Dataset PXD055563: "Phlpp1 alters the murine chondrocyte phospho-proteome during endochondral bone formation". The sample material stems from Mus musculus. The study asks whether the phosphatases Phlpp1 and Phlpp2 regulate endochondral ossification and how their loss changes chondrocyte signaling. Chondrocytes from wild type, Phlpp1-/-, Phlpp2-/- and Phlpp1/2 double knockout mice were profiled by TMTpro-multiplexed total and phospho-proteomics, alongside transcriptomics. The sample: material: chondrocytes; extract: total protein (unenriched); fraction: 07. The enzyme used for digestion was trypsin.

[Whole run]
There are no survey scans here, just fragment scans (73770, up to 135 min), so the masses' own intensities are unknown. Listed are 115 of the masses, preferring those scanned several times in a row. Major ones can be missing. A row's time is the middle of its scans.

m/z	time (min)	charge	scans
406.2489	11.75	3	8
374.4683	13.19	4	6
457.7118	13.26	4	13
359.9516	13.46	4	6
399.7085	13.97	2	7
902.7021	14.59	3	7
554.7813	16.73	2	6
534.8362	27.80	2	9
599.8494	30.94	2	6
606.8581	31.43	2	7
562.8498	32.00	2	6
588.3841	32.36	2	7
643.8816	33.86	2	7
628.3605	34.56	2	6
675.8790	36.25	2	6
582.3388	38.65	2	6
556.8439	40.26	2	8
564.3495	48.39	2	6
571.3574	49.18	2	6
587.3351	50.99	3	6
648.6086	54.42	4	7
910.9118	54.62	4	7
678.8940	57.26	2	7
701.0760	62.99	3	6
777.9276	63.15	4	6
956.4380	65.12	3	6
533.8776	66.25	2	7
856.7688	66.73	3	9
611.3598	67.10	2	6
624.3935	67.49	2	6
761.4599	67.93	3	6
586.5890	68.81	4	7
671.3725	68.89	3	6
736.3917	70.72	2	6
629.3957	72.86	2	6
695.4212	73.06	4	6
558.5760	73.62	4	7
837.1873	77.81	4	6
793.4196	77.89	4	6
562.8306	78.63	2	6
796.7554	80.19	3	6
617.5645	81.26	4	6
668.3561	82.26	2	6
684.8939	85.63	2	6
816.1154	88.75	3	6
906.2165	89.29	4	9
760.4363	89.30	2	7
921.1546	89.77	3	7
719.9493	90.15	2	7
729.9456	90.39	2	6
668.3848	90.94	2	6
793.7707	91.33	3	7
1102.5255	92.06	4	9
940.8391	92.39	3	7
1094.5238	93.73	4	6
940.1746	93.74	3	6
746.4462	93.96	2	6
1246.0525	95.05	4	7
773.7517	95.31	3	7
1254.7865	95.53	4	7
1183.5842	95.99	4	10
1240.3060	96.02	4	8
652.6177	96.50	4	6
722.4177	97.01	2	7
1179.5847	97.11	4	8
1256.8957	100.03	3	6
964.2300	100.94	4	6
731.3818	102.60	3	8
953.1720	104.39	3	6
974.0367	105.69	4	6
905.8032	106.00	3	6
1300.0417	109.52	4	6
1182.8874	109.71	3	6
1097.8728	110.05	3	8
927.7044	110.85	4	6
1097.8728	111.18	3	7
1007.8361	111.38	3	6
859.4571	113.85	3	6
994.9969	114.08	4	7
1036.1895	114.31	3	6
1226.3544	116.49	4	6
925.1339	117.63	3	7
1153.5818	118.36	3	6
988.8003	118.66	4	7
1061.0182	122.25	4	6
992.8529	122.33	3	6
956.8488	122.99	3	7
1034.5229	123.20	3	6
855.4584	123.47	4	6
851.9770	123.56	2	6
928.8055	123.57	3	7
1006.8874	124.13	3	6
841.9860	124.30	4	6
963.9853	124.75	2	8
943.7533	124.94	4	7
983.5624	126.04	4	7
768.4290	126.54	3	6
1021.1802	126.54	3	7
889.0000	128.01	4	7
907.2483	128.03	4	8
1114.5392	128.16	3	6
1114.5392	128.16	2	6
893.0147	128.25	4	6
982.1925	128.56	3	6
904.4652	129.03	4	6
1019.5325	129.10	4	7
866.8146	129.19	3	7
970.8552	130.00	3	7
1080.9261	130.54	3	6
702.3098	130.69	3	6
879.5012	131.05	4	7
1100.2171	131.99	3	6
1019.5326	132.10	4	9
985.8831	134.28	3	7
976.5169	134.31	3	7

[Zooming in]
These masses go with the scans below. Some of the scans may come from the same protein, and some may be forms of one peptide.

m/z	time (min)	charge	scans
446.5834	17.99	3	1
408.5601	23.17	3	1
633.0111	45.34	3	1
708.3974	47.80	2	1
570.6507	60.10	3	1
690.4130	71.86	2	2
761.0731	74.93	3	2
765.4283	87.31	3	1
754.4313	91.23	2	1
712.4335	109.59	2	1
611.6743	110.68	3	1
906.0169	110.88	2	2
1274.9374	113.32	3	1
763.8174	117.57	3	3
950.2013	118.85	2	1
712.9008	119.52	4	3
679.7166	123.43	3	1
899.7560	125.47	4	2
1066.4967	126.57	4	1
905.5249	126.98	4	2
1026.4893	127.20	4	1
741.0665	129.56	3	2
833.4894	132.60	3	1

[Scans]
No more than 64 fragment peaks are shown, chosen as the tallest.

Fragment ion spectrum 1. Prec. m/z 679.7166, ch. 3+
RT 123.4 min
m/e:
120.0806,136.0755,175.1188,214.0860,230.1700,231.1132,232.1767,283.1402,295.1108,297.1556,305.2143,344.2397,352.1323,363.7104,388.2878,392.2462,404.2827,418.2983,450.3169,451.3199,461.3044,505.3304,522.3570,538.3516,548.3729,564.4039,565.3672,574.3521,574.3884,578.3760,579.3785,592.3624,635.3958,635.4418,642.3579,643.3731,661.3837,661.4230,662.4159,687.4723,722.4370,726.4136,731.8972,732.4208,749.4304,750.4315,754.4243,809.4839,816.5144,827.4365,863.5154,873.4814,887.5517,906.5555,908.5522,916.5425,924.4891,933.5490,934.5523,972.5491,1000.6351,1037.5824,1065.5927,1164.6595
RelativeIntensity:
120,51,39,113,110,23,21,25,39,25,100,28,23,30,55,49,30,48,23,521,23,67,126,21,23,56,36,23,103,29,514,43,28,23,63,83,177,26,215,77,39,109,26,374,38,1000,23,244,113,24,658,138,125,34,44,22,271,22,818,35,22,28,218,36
Ions assigned:
451.3199  y1
522.3570  y2
579.3785  y3
726.4136  y4
363.7104  y4^2+
873.4814  y5
972.5491  y6
392.2462  b1
505.3304  b2
592.3624  b3
750.4315  b5
863.5154  b6
934.5523  b7
1065.5927  b8
1164.6595  b9
662.4159  y4-CH4SO
809.4839  y5-CH4SO
908.5522  y6-CH4SO
574.3521  b3-H2O
661.3837  b4-H2O
732.4208  b5-H2O
916.5425  b7-H2O
722.4370  a5
906.5555  a7
295.1108  int. FM(+15.99)
352.1323  int. FM(+15.99)G
120.0806  imm F
305.2143  tag ion
Peptide: (+304.21)-SISSALAMVFM(+15.99)GAK(+304.21)
Confidence: 99%

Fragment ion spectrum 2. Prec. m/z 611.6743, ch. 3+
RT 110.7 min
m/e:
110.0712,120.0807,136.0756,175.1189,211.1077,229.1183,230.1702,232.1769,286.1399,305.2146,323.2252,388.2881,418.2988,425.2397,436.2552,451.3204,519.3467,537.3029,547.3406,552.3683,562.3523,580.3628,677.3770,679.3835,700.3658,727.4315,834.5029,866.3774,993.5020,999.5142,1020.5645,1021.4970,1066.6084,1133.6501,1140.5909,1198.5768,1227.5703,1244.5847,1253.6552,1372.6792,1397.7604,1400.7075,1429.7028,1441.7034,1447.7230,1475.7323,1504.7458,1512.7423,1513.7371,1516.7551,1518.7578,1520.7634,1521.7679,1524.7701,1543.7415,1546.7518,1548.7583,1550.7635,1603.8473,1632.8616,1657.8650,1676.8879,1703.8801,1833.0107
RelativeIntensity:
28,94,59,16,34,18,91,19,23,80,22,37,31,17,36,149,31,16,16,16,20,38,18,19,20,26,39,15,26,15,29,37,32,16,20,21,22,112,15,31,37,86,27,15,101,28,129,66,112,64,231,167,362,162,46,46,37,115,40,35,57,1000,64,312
Ions assigned:
451.3204  y1
552.3683  y2
1020.5645  y6
1133.6501  y7
1397.7604  y9
436.2552  b1
537.3029  b2
700.3658  b3
1021.4970  b6
993.5020  a6
1833.0107  p
120.0807  imm F
136.0756  imm Y
305.2146  tag ion
Peptide: (+304.21)-MTYIGEIFTK(+304.21), carrying a sodium ion in place of a proton (+21.982 Da) at an undetermined site
Confidence: 40%

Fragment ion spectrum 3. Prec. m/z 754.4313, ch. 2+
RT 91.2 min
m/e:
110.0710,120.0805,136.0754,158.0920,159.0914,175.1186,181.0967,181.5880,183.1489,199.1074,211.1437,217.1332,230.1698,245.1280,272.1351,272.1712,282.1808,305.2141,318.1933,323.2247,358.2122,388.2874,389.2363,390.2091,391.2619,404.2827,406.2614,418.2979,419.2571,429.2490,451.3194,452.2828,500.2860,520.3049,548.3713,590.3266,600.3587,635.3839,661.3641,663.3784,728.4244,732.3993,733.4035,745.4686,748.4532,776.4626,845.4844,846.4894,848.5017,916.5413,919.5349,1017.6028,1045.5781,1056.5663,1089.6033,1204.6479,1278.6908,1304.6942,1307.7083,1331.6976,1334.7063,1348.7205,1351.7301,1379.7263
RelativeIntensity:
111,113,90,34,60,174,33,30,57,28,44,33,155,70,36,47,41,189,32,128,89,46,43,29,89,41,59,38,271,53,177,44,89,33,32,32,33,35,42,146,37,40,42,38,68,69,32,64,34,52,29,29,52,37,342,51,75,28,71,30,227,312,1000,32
Ions assigned:
175.1186  y1
390.2091  y3
590.3266  y5
661.3641  y6
732.3993  y7
845.4844  y8
1089.6033  y10
419.2571  b1
663.3784  b3
776.4626  b4
1017.6028  b7
158.0920  y1-NH3
272.1351  y2-NH3
391.2619  a1
635.3839  a3
358.2122  int. PFL
429.2490  int. PFLA
500.2860  int. PFLAA
120.0805  imm F
305.2141  tag ion
Peptide: (+304.21)-NPFLAAVTTNR
Confidence: 99%

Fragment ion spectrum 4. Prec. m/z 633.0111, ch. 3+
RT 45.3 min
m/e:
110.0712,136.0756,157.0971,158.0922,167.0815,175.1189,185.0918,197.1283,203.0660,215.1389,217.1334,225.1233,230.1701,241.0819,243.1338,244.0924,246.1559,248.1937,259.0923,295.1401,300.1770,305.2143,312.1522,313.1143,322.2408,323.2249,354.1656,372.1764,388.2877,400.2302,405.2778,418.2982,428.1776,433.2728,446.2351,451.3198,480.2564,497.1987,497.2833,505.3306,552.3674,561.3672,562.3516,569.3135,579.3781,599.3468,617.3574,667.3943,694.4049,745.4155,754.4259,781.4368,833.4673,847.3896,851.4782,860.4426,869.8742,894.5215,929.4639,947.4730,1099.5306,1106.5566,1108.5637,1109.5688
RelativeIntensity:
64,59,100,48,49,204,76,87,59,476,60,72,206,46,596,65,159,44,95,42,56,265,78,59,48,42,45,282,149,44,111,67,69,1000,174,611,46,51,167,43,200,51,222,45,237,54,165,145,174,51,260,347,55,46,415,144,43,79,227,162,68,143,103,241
Ions assigned:
451.3198  y1
552.3674  y2
667.3943  y3
754.4259  y4
851.4782  y5
433.2728  b1
617.3574  b3
745.4155  b4
860.4426  b5
947.4730  b6
833.4673  y5-H2O
599.3468  b3-H2O
929.4639  b6-H2O
405.2778  a1
428.1776  int. PSQD
305.2143  tag ion
Peptide: (+304.21)-QPSQDSVPSDTK(+304.21)
Confidence: 99%

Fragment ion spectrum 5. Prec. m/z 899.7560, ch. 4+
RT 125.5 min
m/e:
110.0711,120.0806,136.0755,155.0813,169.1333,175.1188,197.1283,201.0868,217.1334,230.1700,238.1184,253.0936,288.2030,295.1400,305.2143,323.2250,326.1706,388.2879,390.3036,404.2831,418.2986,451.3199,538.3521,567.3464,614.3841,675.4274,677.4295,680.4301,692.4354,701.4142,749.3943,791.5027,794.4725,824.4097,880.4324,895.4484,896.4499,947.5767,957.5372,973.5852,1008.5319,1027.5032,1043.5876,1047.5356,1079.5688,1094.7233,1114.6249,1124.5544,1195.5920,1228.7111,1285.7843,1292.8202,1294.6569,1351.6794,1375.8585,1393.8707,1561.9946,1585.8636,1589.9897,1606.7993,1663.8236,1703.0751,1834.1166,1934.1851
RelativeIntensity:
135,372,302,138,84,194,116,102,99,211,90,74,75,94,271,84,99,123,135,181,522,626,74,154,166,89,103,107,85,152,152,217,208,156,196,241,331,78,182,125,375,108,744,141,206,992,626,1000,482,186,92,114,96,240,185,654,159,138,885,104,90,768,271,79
Ions assigned:
175.1188  y1
749.3943  y6
880.4324  y7
1027.5032  y8
1124.5544  y9
1195.5920  y10
1294.6569  y11
1351.6794  y12
1606.7993  y15
1663.8236  y16
418.2986  b1
1094.7233  b4
1292.8202  b6
1393.8707  b7
1589.9897  b9
1703.0751  b10
1834.1166  b11
1375.8585  b7-H2O
390.3036  a1
1561.9946  a9
155.0813  int. GP
169.1333  int. PV-CO
197.1283  int. PV
677.4295  int. PFK(+304.21)
120.0806  imm F
305.2143  tag ion
Peptide: (+304.21)-LPFK(+304.21)PTTPVIMVGPGTGVAPFMGFIQER
Confidence: 99%
Probably co-isolated: (+304.21)-AAFDDAIAELDTLSEESYK(+304.21) (3+), giving y1 451.3199, y2 614.3841, y3 701.4142, b5 824.4097, b6 895.4484, b7 1008.5319, b8 1079.5688

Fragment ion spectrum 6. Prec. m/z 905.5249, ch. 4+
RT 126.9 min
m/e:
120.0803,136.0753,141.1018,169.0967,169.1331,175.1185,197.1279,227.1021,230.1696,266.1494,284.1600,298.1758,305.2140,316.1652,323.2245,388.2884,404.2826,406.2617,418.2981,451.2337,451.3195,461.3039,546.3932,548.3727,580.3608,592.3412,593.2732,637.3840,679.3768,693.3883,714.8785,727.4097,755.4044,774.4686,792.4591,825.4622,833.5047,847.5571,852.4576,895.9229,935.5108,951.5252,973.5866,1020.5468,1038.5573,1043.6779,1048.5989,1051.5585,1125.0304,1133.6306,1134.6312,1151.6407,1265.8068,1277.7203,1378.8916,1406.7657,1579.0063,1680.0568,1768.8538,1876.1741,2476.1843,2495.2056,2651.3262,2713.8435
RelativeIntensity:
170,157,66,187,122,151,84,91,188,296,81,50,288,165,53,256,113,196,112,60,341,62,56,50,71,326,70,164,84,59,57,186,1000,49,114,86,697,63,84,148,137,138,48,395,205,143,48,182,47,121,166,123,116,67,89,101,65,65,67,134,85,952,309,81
Ions assigned:
451.3195  y1
580.3608  y2
637.3840  y3
833.5047  y5
1265.8068  y6
1378.8916  y7
1579.0063  y9
1680.0568  y10
1876.1741  y12
406.2617  b1
592.3412  b2
755.4044  b3
852.4576  b4
951.5252  b5
1038.5573  b6
1151.6407  b7
1020.5468  b6-H2O
1133.6306  b7-H2O
727.4097  a3
141.1018  int. PA-CO
169.0967  int. PA
169.1331  int. PV-CO
197.1279  int. PV
266.1494  int. PVS-H2O
284.1600  int. PVS
298.1758  int. SIP
316.1652  int. PAF
546.3932  int. LK(+304.21)
593.2732  int. PAFYN
120.0803  imm F
136.0753  imm Y
305.2140  tag ion
1134.6312  b7-H2O iso1
Peptide: (+304.21)-TWYPVSIPAFYNPVTSLLK(+304.21)PVGEK(+304.21)
Confidence: 99%

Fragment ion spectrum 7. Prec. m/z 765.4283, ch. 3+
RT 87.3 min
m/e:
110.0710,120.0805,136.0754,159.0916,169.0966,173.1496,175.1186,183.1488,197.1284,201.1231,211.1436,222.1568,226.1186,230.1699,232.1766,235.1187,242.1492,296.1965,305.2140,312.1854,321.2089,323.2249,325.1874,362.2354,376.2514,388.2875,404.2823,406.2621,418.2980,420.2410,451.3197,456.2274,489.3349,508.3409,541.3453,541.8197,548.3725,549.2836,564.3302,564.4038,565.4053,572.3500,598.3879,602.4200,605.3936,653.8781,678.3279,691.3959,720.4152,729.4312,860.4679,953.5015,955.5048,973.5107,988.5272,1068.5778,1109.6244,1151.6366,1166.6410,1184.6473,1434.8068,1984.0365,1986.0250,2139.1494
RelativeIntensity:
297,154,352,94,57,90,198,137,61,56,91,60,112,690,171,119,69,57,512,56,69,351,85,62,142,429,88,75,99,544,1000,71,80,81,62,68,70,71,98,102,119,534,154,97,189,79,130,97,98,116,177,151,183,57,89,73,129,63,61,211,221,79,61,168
Ions assigned:
451.3197  y1
598.3879  y2
729.4312  y3
860.4679  y4
988.5272  y5
1184.6473  y7
420.2410  b1
549.2836  b2
678.3279  b3
653.8781  b6^2+
1434.8068  b7
325.1874  int. PVQ
456.2274  int. PVQM
691.3959  int. EEK(+304.21)
120.0805  imm F
305.2140  tag ion
Peptide: (+304.21)-N(+0.98)EEK(+304.21)PVQMMFK(+304.21)
Confidence: 99%

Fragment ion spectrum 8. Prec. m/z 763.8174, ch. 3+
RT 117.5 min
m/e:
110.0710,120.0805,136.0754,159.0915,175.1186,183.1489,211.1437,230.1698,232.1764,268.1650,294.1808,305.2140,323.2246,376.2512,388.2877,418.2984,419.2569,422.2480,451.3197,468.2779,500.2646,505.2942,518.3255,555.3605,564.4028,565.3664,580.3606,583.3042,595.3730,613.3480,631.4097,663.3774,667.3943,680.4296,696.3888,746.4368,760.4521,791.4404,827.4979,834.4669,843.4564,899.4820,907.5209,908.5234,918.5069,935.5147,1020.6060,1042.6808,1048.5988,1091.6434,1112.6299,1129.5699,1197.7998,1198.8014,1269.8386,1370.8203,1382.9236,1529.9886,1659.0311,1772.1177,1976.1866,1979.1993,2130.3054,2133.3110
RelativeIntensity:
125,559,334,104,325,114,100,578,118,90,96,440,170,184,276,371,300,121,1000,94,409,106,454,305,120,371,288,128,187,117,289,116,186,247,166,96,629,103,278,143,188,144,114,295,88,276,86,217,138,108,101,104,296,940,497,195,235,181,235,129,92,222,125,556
Ions assigned:
175.1186  y1
555.3605  y5
1197.7998  y8
419.2569  b1
518.3255  b2
631.4097  b3
760.4521  b4
907.5209  b5
1020.6060  b6
1091.6434  b7
268.1650  int. PVA
120.0805  imm F
305.2140  tag ion
908.5234  b5 iso1
1198.8014  y8 iso1
Peptide: (+304.21)-NVIEFLAPLK(+304.21)PVAIR at M+1
Confidence: 99%

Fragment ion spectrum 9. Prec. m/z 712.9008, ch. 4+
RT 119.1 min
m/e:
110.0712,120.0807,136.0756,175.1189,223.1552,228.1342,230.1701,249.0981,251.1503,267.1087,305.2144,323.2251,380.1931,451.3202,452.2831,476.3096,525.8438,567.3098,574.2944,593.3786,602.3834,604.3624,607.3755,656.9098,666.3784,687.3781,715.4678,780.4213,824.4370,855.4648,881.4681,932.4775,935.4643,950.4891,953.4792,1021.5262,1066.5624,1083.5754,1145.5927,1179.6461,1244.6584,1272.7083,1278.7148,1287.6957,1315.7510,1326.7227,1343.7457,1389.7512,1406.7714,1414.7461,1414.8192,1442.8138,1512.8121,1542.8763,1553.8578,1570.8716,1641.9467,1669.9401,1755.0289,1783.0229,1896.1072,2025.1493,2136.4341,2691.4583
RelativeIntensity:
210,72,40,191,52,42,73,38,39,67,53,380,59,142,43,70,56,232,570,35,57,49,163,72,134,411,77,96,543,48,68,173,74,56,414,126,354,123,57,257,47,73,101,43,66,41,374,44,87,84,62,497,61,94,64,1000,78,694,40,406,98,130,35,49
Ions assigned:
451.3202  y1
452.2831  b1
567.3098  b2
1145.5927  b8
1244.6584  b9
110.0712  imm H
120.0807  imm F
305.2144  tag ion
Peptide: (+304.21)-FDHGAEAIVPTLFNLVPNSAK(+304.21)
Confidence: 90%

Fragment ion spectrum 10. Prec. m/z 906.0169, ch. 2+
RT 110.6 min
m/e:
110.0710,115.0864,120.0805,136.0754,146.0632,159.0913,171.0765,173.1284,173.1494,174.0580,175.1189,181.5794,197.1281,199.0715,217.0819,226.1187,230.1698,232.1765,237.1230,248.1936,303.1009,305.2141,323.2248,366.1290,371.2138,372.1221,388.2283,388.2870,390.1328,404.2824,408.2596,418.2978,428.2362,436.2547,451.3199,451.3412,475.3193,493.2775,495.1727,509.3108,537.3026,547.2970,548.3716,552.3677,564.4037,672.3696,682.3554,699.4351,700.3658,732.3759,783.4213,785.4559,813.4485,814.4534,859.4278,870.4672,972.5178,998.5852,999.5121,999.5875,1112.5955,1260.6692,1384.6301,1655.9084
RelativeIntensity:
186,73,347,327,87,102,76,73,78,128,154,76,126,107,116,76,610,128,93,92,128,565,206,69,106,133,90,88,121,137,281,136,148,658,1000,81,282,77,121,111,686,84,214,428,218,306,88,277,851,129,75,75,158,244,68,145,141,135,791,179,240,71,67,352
Ions assigned:
451.3199  y1
552.3677  y2
699.4351  y3
998.5852  y6
436.2547  b1
537.3026  b2
700.3658  b3
813.4485  b4
870.4672  b5
999.5121  b6
1112.5955  b7
682.3554  b3-H2O
408.2596  a1
509.3108  a2
672.3696  a3
785.4559  a4
120.0805  imm F
136.0754  imm Y
305.2141  tag ion
Peptide: (+304.21)-MTYIGEIFTK(+304.21)
Confidence: 99%

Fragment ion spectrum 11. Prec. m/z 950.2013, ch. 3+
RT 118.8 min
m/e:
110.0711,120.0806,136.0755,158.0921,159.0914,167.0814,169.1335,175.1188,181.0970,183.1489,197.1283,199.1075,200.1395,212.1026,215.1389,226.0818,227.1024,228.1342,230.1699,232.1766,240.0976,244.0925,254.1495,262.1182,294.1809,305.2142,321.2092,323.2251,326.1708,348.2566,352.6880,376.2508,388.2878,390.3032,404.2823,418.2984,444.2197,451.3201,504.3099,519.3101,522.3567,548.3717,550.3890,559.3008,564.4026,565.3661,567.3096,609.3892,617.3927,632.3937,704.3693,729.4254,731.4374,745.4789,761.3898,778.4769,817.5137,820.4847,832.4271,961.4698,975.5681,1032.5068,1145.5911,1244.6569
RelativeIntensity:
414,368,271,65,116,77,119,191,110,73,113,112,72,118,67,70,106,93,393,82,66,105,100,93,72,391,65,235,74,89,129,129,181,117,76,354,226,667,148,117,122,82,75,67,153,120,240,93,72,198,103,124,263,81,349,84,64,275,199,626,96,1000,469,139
Same neutral mass as scan 9, at another charge and at about the same time. The peaks in common include scan 9's b2, b8, b9 and y1.
Ions assigned:
451.3201  y1
522.3567  y2
609.3892  y3
820.4847  y5
567.3096  b2
704.3693  b3
352.6880  b3^2+
761.3898  b4
832.4271  b5
961.4698  b6
1032.5068  b7
1145.5911  b8
1244.6569  b9
169.1335  int. VP-CO
181.0970  int. PT-H2O
197.1283  int. VP
199.1075  int. PT
200.1395  int. NL-CO
212.1026  int. PN
215.1389  int. TL
228.1342  int. NL
262.1182  int. FN
110.0711  imm H
120.0806  imm F
305.2142  tag ion
Peptide: (+304.21)-FDHGAEAIVPTLFNLVPNSAK(+304.21)
Confidence: 99%

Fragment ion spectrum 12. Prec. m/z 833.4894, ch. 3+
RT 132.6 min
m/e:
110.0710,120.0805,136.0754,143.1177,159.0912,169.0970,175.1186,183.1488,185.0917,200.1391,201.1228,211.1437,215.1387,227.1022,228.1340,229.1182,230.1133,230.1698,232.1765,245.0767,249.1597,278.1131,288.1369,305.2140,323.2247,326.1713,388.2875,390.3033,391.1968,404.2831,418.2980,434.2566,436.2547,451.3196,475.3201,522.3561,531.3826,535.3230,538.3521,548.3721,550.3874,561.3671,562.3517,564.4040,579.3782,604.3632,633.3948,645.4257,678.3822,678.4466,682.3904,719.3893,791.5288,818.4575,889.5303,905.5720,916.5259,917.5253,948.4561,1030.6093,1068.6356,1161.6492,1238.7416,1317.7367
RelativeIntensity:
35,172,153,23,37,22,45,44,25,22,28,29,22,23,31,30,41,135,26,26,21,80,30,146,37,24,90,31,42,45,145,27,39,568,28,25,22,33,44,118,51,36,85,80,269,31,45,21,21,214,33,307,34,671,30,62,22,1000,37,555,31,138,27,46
Ions assigned:
451.3196  y1
579.3782  y2
678.4466  y3
791.5288  y4
905.5720  y5
1068.6356  y6
1238.7416  y8
418.2980  b1
475.3201  b2
604.3632  b3
719.3893  b4
818.4575  b5
917.5253  b6
1030.6093  b7
1161.6492  b8
1317.7367  b10
561.3671  y2-H2O
562.3517  y2-NH3
390.3033  a1
889.5303  a6
200.1391  int. NL-CO
228.1340  int. NL
245.0767  int. ED
278.1131  int. YN
288.1369  int. MVG
391.1968  int. IYN
136.0754  imm Y
305.2140  tag ion
Peptide: (+304.21)-LGEDVVLMVGIYNLVQK(+304.21)
Confidence: 99%

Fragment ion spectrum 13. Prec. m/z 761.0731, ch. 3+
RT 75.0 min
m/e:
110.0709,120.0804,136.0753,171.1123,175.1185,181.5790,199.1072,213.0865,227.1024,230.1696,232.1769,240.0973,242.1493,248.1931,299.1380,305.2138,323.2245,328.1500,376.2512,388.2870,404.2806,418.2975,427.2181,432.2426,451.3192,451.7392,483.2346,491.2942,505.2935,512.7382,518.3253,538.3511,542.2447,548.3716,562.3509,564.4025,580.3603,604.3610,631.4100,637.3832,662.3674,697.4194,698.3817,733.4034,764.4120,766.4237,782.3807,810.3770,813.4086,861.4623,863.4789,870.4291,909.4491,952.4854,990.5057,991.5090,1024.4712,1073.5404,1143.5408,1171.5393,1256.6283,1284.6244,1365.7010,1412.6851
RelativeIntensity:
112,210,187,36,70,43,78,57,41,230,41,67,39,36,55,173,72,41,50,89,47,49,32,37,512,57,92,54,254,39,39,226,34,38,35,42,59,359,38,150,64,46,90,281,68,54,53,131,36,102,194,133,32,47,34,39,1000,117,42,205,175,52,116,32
Ions assigned:
451.3192  y1
580.3603  y2
637.3832  y3
766.4237  y4
863.4789  y5
432.2426  y5^2+
376.2512  b1
505.2935  b2
604.3610  b3
733.4034  b4
861.4623  b5
990.5057  b6
562.3509  y2-H2O
1073.5404  b7-H2O
305.2138  tag ion
991.5090  b6 iso1
Peptide: (+304.21)-AEVEQETVLDPEGEK(+304.21)
Confidence: 99%

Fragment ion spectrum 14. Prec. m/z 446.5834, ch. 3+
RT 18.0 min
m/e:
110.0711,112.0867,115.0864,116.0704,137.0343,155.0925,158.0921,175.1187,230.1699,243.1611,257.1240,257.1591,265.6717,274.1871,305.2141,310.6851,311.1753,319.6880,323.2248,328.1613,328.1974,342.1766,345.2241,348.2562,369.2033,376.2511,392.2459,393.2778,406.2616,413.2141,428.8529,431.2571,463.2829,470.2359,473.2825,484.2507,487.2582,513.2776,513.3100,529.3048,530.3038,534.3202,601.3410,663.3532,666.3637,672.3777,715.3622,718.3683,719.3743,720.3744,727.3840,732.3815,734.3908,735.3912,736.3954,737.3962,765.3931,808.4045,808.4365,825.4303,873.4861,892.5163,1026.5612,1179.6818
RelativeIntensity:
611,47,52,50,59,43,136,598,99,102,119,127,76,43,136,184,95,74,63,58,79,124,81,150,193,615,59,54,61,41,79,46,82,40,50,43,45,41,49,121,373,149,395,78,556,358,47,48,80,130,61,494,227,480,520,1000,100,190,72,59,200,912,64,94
Ions assigned:
175.1187  y1
274.1871  y2
345.2241  y3
473.2825  y4
530.3038  y5
601.3410  y6
672.3777  y7
825.4303  y8
376.2511  b1
513.3100  b2
257.1591  b2^2+
666.3637  b3
737.3962  b4
369.2033  b4^2+
808.4365  b5
158.0921  y1-NH3
328.1974  y3-NH3
513.2776  y5-NH3
808.4045  y8-NH3
348.2562  a1
257.1240  int. AGQ
328.1613  int. AAGQ
110.0711  imm H
112.0867  imm R-NH3
305.2141  tag ion
Peptide: (+304.21)-AHH(+15.99)AAGQAVR
Confidence: 90%

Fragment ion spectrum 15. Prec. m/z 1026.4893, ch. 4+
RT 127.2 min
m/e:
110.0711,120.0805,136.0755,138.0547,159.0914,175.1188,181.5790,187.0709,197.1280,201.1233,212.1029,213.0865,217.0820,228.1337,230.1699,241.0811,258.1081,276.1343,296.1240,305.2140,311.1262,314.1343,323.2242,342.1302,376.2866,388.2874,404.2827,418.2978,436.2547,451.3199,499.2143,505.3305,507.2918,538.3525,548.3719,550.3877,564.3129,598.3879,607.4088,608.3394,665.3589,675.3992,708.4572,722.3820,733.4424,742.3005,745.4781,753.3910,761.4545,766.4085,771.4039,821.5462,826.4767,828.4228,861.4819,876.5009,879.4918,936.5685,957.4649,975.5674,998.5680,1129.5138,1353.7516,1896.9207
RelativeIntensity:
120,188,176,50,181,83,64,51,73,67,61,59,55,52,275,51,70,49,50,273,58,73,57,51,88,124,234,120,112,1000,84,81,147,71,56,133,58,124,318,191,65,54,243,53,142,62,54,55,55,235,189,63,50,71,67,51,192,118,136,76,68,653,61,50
Ions assigned:
451.3199  y1
550.3877  y2
607.4088  y3
708.4572  y4
821.5462  y5
936.5685  y6
436.2547  b1
507.2918  b2
608.3394  b3
771.4039  b4
828.4228  b5
957.4649  b6
1129.5138  b8
753.3910  b4-H2O
187.0709  int. GE
213.0865  int. DP
217.0820  int. TD
258.1081  int. QE
296.1240  int. DPT-H2O
314.1343  int. DPT
499.2143  int. PTDNA
120.0805  imm F
136.0755  imm Y
159.0914  imm W
305.2140  tag ion
Peptide: (+304.21)-MATYGEGDPTDNAQDFYDWLQETDVDLTGVK(+304.21)
Confidence: 90%

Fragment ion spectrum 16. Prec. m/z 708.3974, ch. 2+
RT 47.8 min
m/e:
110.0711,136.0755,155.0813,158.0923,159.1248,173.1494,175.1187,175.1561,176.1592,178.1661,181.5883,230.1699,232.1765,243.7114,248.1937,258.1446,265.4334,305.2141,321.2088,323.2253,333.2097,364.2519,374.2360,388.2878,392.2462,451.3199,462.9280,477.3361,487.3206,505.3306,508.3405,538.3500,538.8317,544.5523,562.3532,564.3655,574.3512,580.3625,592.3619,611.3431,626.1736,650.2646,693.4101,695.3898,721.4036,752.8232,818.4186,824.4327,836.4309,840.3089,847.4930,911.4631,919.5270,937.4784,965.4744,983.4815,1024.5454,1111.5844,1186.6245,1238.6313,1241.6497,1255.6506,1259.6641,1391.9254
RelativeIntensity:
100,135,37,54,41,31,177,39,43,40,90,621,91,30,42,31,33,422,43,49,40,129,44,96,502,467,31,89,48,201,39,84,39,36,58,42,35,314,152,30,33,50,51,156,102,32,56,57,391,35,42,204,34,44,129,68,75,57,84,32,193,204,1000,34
Ions assigned:
451.3199  y1
580.3625  y2
695.3898  y3
824.4327  y4
911.4631  y5
1024.5454  y6
392.2462  b1
505.3306  b2
592.3619  b3
721.4036  b4
836.4309  b5
965.4744  b6
562.3532  y2-H2O
487.3206  b2-H2O
574.3512  b3-H2O
818.4186  b5-H2O
364.2519  a1
477.3361  a2
564.3655  a3
693.4101  a4
937.4784  a6
305.2141  tag ion
Peptide: (+304.21)-SLSEDEK(+304.21)
Confidence: 99%

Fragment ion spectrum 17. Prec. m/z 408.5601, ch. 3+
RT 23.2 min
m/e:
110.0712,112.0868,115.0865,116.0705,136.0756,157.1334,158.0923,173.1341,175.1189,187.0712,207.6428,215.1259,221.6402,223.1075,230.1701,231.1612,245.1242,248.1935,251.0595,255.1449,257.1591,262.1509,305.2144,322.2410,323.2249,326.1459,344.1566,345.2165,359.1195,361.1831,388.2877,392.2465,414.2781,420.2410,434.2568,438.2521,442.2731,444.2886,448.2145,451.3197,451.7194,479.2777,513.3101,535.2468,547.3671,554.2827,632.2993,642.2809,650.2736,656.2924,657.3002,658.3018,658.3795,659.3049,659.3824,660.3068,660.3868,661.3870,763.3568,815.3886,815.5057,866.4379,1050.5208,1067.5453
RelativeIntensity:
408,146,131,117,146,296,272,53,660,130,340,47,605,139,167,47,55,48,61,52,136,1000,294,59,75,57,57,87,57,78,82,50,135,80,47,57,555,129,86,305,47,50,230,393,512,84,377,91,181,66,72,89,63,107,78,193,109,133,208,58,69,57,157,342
Ions assigned:
175.1189  y1
361.1831  y3
448.2145  y4
535.2468  y5
650.2736  y6
763.3568  y7
231.1612  b1^2+
345.2165  b3^2+
158.0923  y1-NH3
344.1566  y3-NH3
112.0868  imm R-NH3
305.2144  tag ion
Peptide: (+304.21)-RLDSSGER
Confidence: 99%

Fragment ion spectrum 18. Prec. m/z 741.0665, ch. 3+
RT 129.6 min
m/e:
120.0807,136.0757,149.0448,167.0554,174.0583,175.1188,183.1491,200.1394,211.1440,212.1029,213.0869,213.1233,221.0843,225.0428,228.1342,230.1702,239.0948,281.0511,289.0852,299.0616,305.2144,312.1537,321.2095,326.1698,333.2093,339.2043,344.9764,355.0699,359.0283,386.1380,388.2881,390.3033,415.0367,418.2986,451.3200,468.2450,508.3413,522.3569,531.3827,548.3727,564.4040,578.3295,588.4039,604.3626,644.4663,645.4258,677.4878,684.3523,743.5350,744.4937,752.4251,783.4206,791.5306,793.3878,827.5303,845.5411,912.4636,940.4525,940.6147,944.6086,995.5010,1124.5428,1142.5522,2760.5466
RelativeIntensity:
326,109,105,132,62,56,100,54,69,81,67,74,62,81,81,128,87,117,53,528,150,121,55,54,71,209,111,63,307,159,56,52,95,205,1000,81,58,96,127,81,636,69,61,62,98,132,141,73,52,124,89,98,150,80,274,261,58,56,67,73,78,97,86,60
Ions assigned:
451.3200  y1
564.4040  y2
677.4878  y3
791.5306  y4
174.0583  b1
289.0852  b2
386.1380  b3
326.1698  int. DPL
339.2043  int. PLQ
468.2450  int. PLQE
120.0807  imm F
305.2144  tag ion
Peptide: (+42.01)-MDPLQEANGTFALNLLK(+304.21)
Confidence: 90%

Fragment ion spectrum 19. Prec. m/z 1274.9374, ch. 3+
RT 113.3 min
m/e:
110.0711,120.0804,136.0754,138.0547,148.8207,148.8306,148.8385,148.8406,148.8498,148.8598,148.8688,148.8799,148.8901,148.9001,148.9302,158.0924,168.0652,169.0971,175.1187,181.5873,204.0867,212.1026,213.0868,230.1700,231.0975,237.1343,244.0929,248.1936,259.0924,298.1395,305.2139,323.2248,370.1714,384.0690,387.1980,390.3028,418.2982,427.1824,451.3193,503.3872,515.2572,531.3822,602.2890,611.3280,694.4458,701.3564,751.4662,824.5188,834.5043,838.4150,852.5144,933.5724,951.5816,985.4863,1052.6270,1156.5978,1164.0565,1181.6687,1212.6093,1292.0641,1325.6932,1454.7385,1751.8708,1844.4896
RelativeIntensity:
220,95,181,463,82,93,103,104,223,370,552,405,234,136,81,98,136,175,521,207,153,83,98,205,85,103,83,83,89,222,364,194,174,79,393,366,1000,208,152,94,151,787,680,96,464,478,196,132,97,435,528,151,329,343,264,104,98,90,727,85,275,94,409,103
Ions assigned:
175.1187  y1
387.1980  y3
515.2572  y4
602.2890  y5
701.3564  y6
838.4150  y7
985.4863  y8
1212.6093  y11
1325.6932  y12
1454.7385  y13
1751.8708  y16
418.2982  b1
531.3822  b2
694.4458  b3
751.4662  b4
852.5144  b5
951.5816  b6
1052.6270  b7
1181.6687  b8
158.0924  y1-NH3
370.1714  y3-NH3
834.5043  b5-H2O
933.5724  b6-H2O
390.3028  a1
503.3872  a2
824.5188  a5
169.0971  int. PA
213.0868  int. DP
231.0975  int. TE
237.1343  int. HV
244.0929  int. NE
259.0924  int. EE
298.1395  int. PAE
427.1824  int. PAEE
110.0711  imm H
120.0804  imm F
136.0754  imm Y
305.2139  tag ion
Peptide: (+304.21)-LIYGTVTEDNEDEDGDPAEELGGLFHVSQPDR at M+1
Confidence: 98%

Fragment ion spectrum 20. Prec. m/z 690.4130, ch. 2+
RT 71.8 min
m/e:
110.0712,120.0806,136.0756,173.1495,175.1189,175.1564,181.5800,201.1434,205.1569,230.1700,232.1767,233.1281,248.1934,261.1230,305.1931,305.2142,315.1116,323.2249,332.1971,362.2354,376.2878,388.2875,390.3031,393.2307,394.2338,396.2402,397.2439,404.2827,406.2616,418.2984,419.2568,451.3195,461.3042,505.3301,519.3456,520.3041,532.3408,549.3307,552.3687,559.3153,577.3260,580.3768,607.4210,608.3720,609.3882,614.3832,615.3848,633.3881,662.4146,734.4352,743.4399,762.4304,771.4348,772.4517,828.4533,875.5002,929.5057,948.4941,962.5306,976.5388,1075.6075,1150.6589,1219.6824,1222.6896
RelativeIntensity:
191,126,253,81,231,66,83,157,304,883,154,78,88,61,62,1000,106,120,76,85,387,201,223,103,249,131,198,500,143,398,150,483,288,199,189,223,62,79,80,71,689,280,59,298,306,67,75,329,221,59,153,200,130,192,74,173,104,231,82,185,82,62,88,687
Ions assigned:
451.3195  y1
552.3687  y2
609.3882  y3
772.4517  y4
976.5388  y6
404.2827  b1
461.3042  b2
608.3720  b3
771.4348  b4
828.4533  b5
929.5057  b6
376.2878  a1
580.3768  a3
743.4399  a4
120.0806  imm F
136.0756  imm Y
305.2142  tag ion
Peptide: (+304.21)-VGFYGTK(+304.21)
Confidence: 99%

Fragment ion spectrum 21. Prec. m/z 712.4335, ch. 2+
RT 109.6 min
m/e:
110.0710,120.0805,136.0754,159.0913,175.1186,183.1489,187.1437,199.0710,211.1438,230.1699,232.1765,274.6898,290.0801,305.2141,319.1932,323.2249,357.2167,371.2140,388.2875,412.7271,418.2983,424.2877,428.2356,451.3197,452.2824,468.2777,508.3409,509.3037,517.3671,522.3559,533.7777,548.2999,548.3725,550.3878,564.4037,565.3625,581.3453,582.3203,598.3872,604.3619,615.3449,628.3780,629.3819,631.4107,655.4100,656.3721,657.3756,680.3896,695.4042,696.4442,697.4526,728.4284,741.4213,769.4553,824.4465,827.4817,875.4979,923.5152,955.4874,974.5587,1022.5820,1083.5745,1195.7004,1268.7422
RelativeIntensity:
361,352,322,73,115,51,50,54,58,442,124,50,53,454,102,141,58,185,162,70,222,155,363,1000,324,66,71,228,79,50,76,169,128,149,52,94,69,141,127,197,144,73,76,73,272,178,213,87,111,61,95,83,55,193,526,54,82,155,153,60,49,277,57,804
Ions assigned:
451.3197  y1
598.3872  y2
655.4100  y3
452.2824  b1
509.3037  b2
656.3721  b3
769.4553  b4
424.2877  a1
628.3780  a3
120.0805  imm F
305.2141  tag ion
Peptide: (+304.21)-FGFIGFK(+304.21)
Confidence: 98%

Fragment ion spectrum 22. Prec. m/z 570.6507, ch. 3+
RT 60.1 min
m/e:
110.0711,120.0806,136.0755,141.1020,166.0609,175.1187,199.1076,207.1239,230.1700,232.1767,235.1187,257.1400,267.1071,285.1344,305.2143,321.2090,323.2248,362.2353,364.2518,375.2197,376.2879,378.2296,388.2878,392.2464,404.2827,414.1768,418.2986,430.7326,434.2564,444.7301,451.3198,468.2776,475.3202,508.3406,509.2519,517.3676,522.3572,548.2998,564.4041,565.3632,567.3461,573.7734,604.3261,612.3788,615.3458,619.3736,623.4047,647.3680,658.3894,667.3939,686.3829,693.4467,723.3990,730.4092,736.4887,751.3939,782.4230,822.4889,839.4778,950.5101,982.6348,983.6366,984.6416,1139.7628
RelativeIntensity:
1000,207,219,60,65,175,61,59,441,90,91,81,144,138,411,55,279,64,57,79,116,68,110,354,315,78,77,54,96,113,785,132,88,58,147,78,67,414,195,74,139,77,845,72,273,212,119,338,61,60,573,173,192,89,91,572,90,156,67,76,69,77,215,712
Ions assigned:
451.3198  y1
564.4041  y2
693.4467  y3
822.4889  y4
392.2464  b1
604.3261  b3
751.3939  b4
444.7301  b5^2+
509.2519  b6^2+
573.7734  b7^2+
364.2518  a1
723.3990  a4
414.1768  int. FHE
110.0711  imm H
120.0806  imm F
305.2143  tag ion
Peptide: (+304.21)-SPDFHEEIK(+304.21)
Confidence: 99%

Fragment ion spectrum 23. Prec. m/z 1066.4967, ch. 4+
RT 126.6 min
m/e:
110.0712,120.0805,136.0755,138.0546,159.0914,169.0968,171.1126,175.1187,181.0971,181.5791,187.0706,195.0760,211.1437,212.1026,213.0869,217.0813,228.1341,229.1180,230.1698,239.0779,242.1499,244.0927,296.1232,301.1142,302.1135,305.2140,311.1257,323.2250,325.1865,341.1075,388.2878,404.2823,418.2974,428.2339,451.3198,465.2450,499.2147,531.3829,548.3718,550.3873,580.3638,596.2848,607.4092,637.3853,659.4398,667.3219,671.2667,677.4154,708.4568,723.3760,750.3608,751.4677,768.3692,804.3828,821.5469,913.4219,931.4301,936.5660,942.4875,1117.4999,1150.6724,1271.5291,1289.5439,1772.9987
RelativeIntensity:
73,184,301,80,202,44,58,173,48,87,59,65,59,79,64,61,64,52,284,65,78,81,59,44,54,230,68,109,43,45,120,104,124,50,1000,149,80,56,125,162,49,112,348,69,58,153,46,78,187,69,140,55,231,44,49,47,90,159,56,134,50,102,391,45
Compared with scan 15, this peptide measures about 160.03 Da heavier. Recurring here: that scan's y1, y2, y3, y4, y5 and y6. Moved by the same mass: that scan's b1 to 596.2848 (b2 here), b2 to 667.3219 (b3 here), b3 to 768.3692 (b4 here), b4 to 931.4301 (b5 here), b6 to 1117.4999 (b7 here).
Ions assigned:
451.3198  y1
550.3873  y2
607.4092  y3
708.4568  y4
821.5469  y5
936.5660  y6
1150.6724  y8
465.2450  b1
596.2848  b2
667.3219  b3
768.3692  b4
931.4301  b5
1117.4999  b7
1289.5439  b9
750.3608  b4-H2O
913.4219  b5-H2O
1271.5291  b9-H2O
187.0706  int. GE
213.0869  int. DP
217.0813  int. TD
229.1180  int. DL
242.1499  int. LQ
244.0927  int. QD
301.1142  int. DNA
302.1135  int. DW
499.2147  int. PTDNA
120.0805  imm F
136.0755  imm Y
159.0914  imm W
305.2140  tag ion
Peptide: (+304.21)-C(+57.02)MATYGEGDPTDNAQDFYDWLQETDVDLTGVK(+304.21)
Confidence: 90%

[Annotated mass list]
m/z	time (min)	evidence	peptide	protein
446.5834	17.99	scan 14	(+304.21)-AHH(+15.99)AAGQAVR	Clasp2
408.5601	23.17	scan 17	(+304.21)-RLDSSGER	Hectd1
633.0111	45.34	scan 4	(+304.21)-QPSQDSVPSDTK(+304.21)	Rbm19
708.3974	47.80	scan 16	(+304.21)-SLSEDEK(+304.21)	Hectd1
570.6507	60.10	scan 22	(+304.21)-SPDFHEEIK(+304.21)	Dock7
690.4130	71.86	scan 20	(+304.21)-VGFYGTK(+304.21)	Dock7
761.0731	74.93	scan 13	(+304.21)-AEVEQETVLDPEGEK(+304.21)	Rbm19
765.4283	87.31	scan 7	(+304.21)-N(+0.98)EEK(+304.21)PVQMMFK(+304.21)	Serpinb6
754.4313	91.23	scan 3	(+304.21)-NPFLAAVTTNR	Por
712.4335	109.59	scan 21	(+304.21)-FGFIGFK(+304.21)	Rbm19
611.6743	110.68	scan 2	(+304.21)-MTYIGEIFTK(+304.21) with a sodium ion in place of a proton (+21.982 Da); the site is not settled (only a guess)	Serpinb6, if the peptide is right
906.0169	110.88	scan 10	(+304.21)-MTYIGEIFTK(+304.21)	Serpinb6
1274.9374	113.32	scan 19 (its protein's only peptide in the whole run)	(+304.21)-LIYGTVTEDNEDEDGDPAEELGGLFHVSQPDR at M+1	Bms1 (rests on one peptide)
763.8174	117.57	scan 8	(+304.21)-NVIEFLAPLK(+304.21)PVAIR at M+1	Rbm19
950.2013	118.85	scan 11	(+304.21)-FDHGAEAIVPTLFNLVPNSAK(+304.21)	Clasp2
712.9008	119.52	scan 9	(+304.21)-FDHGAEAIVPTLFNLVPNSAK(+304.21)	Clasp2
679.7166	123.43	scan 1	(+304.21)-SISSALAMVFM(+15.99)GAK(+304.21)	Serpinb6
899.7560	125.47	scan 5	(+304.21)-LPFK(+304.21)PTTPVIMVGPGTGVAPFMGFIQER	Por
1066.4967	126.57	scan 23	(+304.21)-C(+57.02)MATYGEGDPTDNAQDFYDWLQETDVDLTGVK(+304.21)	Por
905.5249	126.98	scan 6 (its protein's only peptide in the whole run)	(+304.21)-TWYPVSIPAFYNPVTSLLK(+304.21)PVGEK(+304.21)	Bms1 (rests on one peptide)
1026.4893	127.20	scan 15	(+304.21)-MATYGEGDPTDNAQDFYDWLQETDVDLTGVK(+304.21)	Por
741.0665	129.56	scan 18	(+42.01)-MDPLQEANGTFALNLLK(+304.21)	Serpinb6
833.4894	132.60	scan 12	(+304.21)-LGEDVVLMVGIYNLVQK(+304.21)	Xrcc6

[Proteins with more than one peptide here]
- Scans 1, 7, 10 and 18: 4 peptides of Serpin B6 (Serpinb6, Q60854). These scans cover residues 1-17, 33-46, 194-204 and 210-219 of its 378 residues. Scan 2 may belong here too.
- Scans 3, 5, 15 and 23: 4 peptides of NADPH--cytochrome P450 reductase (Por, P37040). These scans cover residues 136-167, 280-290 and 520-547 of its 678 residues.
- Scans 4, 8, 13 and 21: 4 peptides of Probable RNA-binding protein 19 (Rbm19, Q8R3C6). These scans cover residues 44-50, 101-112, 308-322 and 677-691 of its 952 residues.
- Scans 6 and 19: 2 peptides of MKIAA0187 protein (Bms1, Q6ZQH0). These scans cover residues 698-729 and 1107-1130 of its 1287 residues.
- Scans 9, 11 and 14: 2 peptides of CLIP-associating protein 2 (Clasp2, Q8BRT1). These scans cover residues 177-197 and 388-397 of its 1286 residues.
- Scans 16 and 17: 2 peptides of E3 ubiquitin-protein ligase HECTD1 (Hectd1, Q69ZR2). These scans cover residues 354-361 and 2383-2389 of its 2618 residues.
- Scans 20 and 22: 2 peptides of Dedicator of cytokinesis protein 7 (Dock7, Q8R1A4). These scans cover residues 625-633 and 1835-1841 of its 2130 residues.